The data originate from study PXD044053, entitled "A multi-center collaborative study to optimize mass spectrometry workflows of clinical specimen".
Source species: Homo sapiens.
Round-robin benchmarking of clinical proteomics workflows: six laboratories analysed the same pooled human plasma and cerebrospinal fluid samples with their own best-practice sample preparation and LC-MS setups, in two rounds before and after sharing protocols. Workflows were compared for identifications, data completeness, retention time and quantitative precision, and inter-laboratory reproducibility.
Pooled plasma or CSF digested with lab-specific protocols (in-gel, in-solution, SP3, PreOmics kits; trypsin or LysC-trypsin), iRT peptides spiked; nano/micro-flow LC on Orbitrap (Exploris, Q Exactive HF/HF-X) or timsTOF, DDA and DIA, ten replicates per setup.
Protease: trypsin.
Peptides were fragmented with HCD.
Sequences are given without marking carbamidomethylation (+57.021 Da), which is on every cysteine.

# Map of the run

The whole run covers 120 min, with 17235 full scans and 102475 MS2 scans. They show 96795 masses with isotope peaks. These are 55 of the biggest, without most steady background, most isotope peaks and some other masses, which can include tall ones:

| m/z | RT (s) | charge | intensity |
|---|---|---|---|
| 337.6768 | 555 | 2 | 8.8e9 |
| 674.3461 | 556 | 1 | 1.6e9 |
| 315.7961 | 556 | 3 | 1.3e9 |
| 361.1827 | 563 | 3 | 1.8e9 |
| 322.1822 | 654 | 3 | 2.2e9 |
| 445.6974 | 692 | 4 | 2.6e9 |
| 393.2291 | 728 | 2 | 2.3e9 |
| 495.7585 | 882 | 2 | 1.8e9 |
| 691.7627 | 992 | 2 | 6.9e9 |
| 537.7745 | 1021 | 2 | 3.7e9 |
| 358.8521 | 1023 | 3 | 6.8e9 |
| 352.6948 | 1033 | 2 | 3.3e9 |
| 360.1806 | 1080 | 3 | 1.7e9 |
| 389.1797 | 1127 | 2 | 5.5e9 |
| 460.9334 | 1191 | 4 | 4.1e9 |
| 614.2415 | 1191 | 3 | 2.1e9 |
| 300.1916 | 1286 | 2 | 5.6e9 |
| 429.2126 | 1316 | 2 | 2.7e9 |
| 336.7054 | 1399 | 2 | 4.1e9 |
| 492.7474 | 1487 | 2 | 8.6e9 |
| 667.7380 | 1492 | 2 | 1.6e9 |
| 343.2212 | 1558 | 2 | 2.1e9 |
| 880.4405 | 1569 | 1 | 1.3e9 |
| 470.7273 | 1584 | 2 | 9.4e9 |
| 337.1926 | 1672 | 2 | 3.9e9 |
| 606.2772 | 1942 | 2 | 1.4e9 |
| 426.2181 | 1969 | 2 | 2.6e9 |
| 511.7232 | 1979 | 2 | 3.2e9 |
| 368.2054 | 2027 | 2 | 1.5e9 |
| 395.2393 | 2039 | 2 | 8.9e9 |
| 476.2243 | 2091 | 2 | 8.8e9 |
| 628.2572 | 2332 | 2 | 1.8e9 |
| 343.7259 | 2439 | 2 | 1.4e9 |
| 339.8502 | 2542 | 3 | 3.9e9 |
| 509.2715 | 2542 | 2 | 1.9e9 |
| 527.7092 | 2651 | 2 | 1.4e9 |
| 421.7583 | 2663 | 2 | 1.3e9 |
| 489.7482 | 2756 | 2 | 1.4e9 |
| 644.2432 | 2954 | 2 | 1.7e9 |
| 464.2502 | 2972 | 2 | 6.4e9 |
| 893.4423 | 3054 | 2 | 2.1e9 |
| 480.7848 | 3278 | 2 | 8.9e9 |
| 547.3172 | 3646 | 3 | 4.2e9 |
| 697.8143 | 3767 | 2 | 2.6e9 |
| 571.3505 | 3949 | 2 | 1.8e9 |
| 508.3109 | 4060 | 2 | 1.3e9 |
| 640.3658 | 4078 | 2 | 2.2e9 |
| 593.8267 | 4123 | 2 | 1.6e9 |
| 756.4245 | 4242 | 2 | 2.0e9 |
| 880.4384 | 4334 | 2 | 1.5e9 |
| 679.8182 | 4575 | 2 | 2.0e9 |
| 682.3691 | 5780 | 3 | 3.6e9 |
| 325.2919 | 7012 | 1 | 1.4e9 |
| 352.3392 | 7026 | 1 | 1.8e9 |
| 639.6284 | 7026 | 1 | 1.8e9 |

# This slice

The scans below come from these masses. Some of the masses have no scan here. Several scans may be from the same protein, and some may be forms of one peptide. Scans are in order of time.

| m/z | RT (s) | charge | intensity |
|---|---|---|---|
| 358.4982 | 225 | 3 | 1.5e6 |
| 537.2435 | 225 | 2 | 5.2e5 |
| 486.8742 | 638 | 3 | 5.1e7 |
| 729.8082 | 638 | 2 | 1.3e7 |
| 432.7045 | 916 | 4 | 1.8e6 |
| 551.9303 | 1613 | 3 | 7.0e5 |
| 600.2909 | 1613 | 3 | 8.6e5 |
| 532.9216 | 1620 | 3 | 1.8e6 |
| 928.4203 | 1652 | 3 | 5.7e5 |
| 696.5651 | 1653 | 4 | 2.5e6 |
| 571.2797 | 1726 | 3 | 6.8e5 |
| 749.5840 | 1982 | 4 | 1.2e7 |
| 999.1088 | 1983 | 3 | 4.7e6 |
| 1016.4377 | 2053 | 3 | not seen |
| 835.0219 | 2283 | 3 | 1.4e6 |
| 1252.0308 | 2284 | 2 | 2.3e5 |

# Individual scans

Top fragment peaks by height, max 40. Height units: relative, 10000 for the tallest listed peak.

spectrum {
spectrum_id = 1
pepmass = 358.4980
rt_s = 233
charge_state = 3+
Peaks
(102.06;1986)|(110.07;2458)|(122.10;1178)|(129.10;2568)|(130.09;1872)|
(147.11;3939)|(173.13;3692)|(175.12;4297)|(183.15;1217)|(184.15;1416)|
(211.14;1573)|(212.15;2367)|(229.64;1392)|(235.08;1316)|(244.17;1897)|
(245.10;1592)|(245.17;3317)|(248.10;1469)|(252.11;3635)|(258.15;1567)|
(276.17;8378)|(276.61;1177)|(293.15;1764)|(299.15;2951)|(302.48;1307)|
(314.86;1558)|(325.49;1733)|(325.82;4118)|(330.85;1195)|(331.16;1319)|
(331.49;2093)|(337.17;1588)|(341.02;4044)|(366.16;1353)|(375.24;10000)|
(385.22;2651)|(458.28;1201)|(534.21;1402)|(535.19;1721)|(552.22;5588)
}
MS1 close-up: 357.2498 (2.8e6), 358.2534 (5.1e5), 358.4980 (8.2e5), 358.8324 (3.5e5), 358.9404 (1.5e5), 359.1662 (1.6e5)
Peptide: NHNEGM(+15.99)VTR
P(correct): 0.99
Not ruled out: -
Fragment ions:
Imm-E 102.06
Imm-H 110.07
y1 175.12
b2-NH3 235.08
b4++ 248.10
b2 252.11
y2-H2O 258.15
y2 276.17
b5++ 276.61
precursor-CH4SO+++ 337.17
b3 366.16
y3 375.24
b5-H2O 534.21
b5-NH3 535.19
b5 552.22

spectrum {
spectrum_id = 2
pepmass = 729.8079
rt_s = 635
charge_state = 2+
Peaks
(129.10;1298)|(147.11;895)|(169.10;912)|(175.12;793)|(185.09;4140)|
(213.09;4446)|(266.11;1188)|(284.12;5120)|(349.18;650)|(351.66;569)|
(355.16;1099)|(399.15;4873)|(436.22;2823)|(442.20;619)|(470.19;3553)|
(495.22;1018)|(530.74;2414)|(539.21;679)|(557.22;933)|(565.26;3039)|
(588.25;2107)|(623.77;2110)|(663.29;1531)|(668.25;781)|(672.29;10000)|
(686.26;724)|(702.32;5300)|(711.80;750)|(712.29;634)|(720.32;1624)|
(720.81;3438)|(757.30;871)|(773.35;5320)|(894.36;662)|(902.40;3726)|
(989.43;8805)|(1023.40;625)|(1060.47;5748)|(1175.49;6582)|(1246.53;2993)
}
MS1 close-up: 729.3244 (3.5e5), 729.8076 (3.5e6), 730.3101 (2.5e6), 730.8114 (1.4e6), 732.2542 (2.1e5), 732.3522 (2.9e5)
Peptide: DPADASEAHESSSR
P(correct): 0.99
Not ruled out: -
Fragment ions:
internal PA 169.10
y1 175.12
a2 185.09
b2 213.09
b3-H2O 266.11
b3 284.12
y3 349.18
internal PADA 355.16
b4 399.15
y4 436.22
a5 442.20
b5 470.19
y9++ 495.22
y10++ 530.74
b6-H2O 539.21
b6 557.22
y5 565.26
y11++ 588.25
y12++ 623.77
y13-H2O++ 663.29
b7-H2O 668.25
y13++ 672.29
b7 686.26
y6 702.32
precursor-H2O++ 720.81
b8 757.30
y7 773.35
b9 894.36
y8 902.40
y9 989.43
b10 1023.40
y10 1060.47
y11 1175.49
y12 1246.53

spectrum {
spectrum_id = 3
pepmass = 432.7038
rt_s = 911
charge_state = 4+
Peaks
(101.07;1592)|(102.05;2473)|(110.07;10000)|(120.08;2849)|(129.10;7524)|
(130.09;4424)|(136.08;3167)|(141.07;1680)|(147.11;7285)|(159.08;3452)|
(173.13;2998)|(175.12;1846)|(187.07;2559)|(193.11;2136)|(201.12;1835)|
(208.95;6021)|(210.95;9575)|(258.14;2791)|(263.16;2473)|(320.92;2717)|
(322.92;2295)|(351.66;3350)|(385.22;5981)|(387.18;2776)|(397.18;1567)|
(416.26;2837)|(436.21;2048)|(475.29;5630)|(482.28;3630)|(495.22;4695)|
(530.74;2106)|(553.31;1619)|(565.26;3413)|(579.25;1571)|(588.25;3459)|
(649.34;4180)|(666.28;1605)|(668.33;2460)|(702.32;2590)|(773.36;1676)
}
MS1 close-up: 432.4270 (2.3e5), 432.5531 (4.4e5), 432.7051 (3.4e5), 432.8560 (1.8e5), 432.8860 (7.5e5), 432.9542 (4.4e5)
Relative to scan 2, this peptide measures about 269.18 Da heavier. The peaks in common include that scan's y1, y4, y5, y6, y7, y9++, y10++ and y11++. Moved by the same mass: scan 2's b2 to 482.28 (b4 here), b3 to 553.31 (b5 here), b4 to 668.33 (b6 here).
Peptide: LRDPADASEAHESSSR
P(correct): 0.99
Not ruled out: -
Fragment ions:
Imm-E 102.05
Imm-H 110.07
y1 175.12
b3++ 193.11
y6++ 351.66
b3 385.22
y7++ 387.18
y4 436.21
b4 482.28
y9++ 495.22
y10++ 530.74
b5 553.31
y5 565.26
y11-H2O++ 579.25
y11++ 588.25
b6 668.33
y6 702.32
y7 773.36

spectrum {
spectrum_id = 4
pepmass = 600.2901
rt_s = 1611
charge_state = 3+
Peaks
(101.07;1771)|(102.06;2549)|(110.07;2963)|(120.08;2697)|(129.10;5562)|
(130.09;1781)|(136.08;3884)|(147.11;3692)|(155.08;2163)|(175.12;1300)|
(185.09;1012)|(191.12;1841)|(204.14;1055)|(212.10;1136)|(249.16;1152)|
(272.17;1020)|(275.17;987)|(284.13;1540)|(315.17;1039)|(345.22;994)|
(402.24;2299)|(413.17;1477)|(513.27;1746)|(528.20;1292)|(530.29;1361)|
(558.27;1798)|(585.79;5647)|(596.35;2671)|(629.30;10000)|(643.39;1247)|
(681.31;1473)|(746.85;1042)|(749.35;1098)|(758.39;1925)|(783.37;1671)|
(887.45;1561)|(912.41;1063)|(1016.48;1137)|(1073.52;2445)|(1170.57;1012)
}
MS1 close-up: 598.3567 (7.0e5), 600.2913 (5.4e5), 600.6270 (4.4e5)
Peptide: SRGEAGAPGEEDIQGPTK
P(correct): 0.99
Not ruled out: -
Fragment ions:
Imm-Q 101.07
Imm-E 102.06
y1-H2O 129.10
y1-NH3 130.09
y1 147.11
internal PG 155.08
internal PGE 284.13
y3 345.22
y4 402.24
b4-NH3 413.17
y5-NH3 513.27
internal PGEED 528.20
y5 530.29
b6 558.27
y11++ 585.79
b7 629.30
y6 643.39
y7 758.39
b9 783.37
y8 887.45
b10 912.41
y9 1016.48
y10 1073.52
y11 1170.57

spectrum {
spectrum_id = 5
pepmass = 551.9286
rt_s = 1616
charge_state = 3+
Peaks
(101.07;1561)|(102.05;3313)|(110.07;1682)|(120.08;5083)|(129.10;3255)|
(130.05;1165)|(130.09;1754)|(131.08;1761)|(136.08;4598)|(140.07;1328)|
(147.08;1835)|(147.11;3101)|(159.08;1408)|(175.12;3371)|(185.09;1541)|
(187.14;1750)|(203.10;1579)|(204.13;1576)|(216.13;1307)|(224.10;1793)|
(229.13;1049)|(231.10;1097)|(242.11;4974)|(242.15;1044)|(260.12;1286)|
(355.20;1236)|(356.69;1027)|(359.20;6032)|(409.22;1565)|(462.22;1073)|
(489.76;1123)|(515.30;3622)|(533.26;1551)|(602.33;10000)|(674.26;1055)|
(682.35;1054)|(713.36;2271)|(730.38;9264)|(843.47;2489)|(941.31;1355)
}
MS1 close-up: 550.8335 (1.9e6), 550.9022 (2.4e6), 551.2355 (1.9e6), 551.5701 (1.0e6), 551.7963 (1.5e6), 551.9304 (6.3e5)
Peptide: unassigned

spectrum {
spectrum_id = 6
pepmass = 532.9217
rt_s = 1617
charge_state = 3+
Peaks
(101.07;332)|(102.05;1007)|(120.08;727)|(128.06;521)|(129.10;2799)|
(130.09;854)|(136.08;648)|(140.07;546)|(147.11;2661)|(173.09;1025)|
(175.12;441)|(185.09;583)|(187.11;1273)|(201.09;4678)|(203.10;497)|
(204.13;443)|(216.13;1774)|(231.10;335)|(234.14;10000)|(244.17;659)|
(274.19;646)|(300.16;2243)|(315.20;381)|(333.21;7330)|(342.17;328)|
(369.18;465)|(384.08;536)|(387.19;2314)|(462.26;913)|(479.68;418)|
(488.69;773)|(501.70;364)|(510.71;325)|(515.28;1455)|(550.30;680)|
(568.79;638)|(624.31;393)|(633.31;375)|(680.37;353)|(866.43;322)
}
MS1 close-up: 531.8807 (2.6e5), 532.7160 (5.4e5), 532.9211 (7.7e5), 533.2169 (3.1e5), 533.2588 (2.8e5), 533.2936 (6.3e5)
Peptide: ETTENENTKFEVR
P(correct): 0.90
Not ruled out: -
Fragment ions:
a1 102.05
Imm-F 120.08
y1 175.12
a2 203.10
b2 231.10
y2 274.19
y4 550.30
y9++ 568.79
y10-H2O++ 624.31
y10++ 633.31

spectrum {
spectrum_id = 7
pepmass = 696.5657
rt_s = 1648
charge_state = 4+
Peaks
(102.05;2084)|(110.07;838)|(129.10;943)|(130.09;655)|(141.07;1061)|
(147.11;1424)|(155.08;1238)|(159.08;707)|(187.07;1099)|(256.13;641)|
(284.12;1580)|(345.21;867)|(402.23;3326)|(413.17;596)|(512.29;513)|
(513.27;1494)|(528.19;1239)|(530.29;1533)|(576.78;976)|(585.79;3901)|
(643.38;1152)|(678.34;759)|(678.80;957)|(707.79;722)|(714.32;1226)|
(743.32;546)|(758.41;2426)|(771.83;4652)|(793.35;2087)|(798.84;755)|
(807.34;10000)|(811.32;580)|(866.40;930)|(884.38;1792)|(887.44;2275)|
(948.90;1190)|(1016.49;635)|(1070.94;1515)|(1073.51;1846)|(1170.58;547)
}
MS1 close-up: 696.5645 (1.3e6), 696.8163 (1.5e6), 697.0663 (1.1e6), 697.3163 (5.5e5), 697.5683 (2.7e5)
Relative to scan 4, this peptide measures about 984.39 Da heavier. Recurring here: that scan's y5, y6, y7, y8, y9, y10, y11 and y11++.
Peptide: ADASEAHESSSRGEAGAPGEEDIQGPTK
P(correct): 0.99
Not ruled out: -
Fragment ions:
Imm-E 102.05
Imm-H 110.07
y1-H2O 129.10
y1-NH3 130.09
y1 147.11
internal PG 155.08
a2 159.08
b2 187.07
internal GPT 256.13
internal PGE 284.12
y3 345.21
y4 402.23
internal PGEE 413.17
y5-H2O 512.29
y5-NH3 513.27
internal PGEED 528.19
y5 530.29
y11-H2O++ 576.78
y11++ 585.79
y6 643.38
b14++ 707.79
b15++ 743.32
y7 758.41
b16++ 771.83
b17-NH3++ 798.84
b17++ 807.34
b8 811.32
y26+++ 866.40
b19++ 884.38
y8 887.44
b20++ 948.90
y9 1016.49
b22++ 1070.94
y10 1073.51
y11 1170.58

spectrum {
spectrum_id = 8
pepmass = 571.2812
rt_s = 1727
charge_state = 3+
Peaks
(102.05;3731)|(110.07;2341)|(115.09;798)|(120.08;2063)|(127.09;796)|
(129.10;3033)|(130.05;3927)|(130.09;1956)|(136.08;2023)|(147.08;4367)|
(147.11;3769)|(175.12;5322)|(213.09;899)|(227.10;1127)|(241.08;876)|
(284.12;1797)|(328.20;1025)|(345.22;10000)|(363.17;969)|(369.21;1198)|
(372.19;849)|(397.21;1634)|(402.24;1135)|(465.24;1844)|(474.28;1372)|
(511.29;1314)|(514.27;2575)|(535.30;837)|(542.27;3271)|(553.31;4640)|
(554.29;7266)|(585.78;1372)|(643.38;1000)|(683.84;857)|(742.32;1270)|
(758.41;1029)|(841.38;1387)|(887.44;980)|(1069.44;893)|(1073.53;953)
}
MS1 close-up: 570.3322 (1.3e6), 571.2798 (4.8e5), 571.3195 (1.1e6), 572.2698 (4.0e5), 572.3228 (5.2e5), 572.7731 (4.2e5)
Relative to scan 4, this peptide measures about 87.03 Da lighter. The peaks in common include that scan's y1, y4, y6, y7, y8, y10 and y11++. Moved by the same mass: that scan's b7 to 542.27 (b6 here).
Peptide: RGEAGAPGEEDIQGPTK
P(correct): 0.90
Not ruled out: -
Fragment ions:
Imm-E 102.05
y1-H2O 129.10
y1-NH3 130.09
y1 147.11
y4 402.24
a6 514.27
b6 542.27
y11++ 585.78
y6 643.38
y7 758.41
y8 887.44
b11 1069.44
y10 1073.53

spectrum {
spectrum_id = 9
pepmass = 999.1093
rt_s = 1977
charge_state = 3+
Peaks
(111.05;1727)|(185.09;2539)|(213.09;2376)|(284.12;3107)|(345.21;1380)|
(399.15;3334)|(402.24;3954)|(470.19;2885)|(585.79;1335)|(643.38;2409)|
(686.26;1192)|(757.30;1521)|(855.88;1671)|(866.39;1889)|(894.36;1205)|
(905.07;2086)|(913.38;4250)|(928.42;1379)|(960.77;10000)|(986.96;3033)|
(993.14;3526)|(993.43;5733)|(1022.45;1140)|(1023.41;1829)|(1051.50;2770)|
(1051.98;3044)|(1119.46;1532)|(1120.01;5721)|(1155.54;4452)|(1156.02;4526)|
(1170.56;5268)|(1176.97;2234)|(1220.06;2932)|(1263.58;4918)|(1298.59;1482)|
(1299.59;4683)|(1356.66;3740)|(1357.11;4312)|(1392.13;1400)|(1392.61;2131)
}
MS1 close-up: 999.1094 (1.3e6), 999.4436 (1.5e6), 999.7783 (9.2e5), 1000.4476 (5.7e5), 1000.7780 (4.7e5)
Compared with scan 7, the neutral mass is about 212.07 Da heavier. Recurring here: scan 7's y3, y4, y6, y11 and y11++. Moved by the same mass, divided by the ion's charge: that scan's b2 to 399.15 (b4 here), b8 to 1023.41 (b10 here), b17++ to 913.38 (b19++ here), b22++ to 1176.97 (b24++ here).
Peptide: DPADASEAHESSSRGEAGAPGEEDIQGPTK
P(correct): 0.90
Not ruled out: -
Fragment ions:
a2 185.09
b2 213.09
b3 284.12
y3 345.21
b4 399.15
y4 402.24
b5 470.19
y11++ 585.79
y6 643.38
b7 686.26
b8 757.30
b9 894.36
b19++ 913.38
y28+++ 928.42
y29+++ 960.77
y20++ 986.96
precursor-NH3+++ 993.43
b10 1023.41
y21++ 1051.50
b23++ 1119.46
y22++ 1120.01
y23++ 1155.54
y11 1170.56
b24++ 1176.97
y24++ 1220.06
y25++ 1263.58
y28++ 1392.13

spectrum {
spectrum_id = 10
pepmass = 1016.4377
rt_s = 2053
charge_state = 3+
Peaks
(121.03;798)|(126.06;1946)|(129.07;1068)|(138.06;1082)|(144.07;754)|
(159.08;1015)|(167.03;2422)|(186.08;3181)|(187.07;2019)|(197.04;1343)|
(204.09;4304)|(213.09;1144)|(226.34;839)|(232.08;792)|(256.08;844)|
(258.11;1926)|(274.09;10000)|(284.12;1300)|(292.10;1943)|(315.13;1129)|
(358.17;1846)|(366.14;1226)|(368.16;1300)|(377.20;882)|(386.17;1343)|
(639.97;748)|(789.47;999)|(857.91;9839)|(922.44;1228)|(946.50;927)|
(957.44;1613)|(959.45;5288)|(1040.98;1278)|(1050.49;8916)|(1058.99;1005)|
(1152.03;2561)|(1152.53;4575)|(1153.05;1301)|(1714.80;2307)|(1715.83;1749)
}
Peptide: not identified

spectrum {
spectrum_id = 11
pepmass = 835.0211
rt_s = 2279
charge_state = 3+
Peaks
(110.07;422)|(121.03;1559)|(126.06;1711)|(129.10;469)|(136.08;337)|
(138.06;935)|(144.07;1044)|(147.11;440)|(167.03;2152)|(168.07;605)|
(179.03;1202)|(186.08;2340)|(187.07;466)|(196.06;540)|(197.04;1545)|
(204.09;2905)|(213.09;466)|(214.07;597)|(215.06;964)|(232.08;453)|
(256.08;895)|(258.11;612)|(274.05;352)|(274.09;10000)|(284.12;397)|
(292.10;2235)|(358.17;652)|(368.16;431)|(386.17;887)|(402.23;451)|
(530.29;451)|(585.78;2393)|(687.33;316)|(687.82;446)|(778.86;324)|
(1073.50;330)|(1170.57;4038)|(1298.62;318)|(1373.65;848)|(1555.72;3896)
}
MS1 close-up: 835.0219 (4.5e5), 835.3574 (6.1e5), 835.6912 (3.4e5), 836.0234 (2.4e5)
Peptide: GEAGAPGEEDIQGPT(+947.32)K
P(correct): 0.90
Not ruled out: -
Fragment ions:
y1-H2O 129.10
oxonium HexNAc fragment 138.06
oxonium HexNAc fragment 144.07
y1 147.11
oxonium HexNAc-2H2O 168.07
oxonium HexNAc-H2O 186.08
b2 187.07
oxonium HexNAc 204.09
b3 258.11
oxonium NeuAc-H2O 274.09
internal PGE 284.12
oxonium NeuAc 292.10
a5 358.17
b5-H2O 368.16
b5 386.17
y4 402.23
y5 530.29
y11++ 585.78
y10 1073.50
y11 1170.57
y13 1298.62
Y0 1555.72

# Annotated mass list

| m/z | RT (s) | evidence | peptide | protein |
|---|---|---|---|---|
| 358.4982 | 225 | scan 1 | NHNEGM(+15.99)VTR | CHGB |
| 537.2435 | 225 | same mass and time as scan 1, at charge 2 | NHNEGM(+15.99)VTR | CHGB |
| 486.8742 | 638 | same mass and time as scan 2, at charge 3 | DPADASEAHESSSR | CHGB |
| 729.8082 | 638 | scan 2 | DPADASEAHESSSR | CHGB |
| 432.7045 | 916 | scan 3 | LRDPADASEAHESSSR | CHGB |
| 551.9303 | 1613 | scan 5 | not assigned | - |
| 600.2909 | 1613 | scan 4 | SRGEAGAPGEEDIQGPTK | CHGB |
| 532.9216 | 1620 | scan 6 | ETTENENTKFEVR | CHGB |
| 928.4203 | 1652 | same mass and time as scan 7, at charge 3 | ADASEAHESSSRGEAGAPGEEDIQGPTK | CHGB |
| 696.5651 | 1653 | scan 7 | ADASEAHESSSRGEAGAPGEEDIQGPTK | CHGB |
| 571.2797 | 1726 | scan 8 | RGEAGAPGEEDIQGPTK | CHGB |
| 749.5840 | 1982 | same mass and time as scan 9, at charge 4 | DPADASEAHESSSRGEAGAPGEEDIQGPTK | CHGB |
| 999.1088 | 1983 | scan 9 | DPADASEAHESSSRGEAGAPGEEDIQGPTK | CHGB |
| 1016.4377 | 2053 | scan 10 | not assigned | - |
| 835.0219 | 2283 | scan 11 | GEAGAPGEEDIQGPT(+947.32)K | CHGB |
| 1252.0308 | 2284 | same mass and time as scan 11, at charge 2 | GEAGAPGEEDIQGPT(+947.32)K | CHGB |

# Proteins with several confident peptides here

- Scans 1, 2, 3, 4, 6, 7, 8, 9 and 11: 9 peptides of Secretogranin-1 (CHGB, P05060). These scans cover residues 27-35, 72-84 and 86-117 of its 677 residues.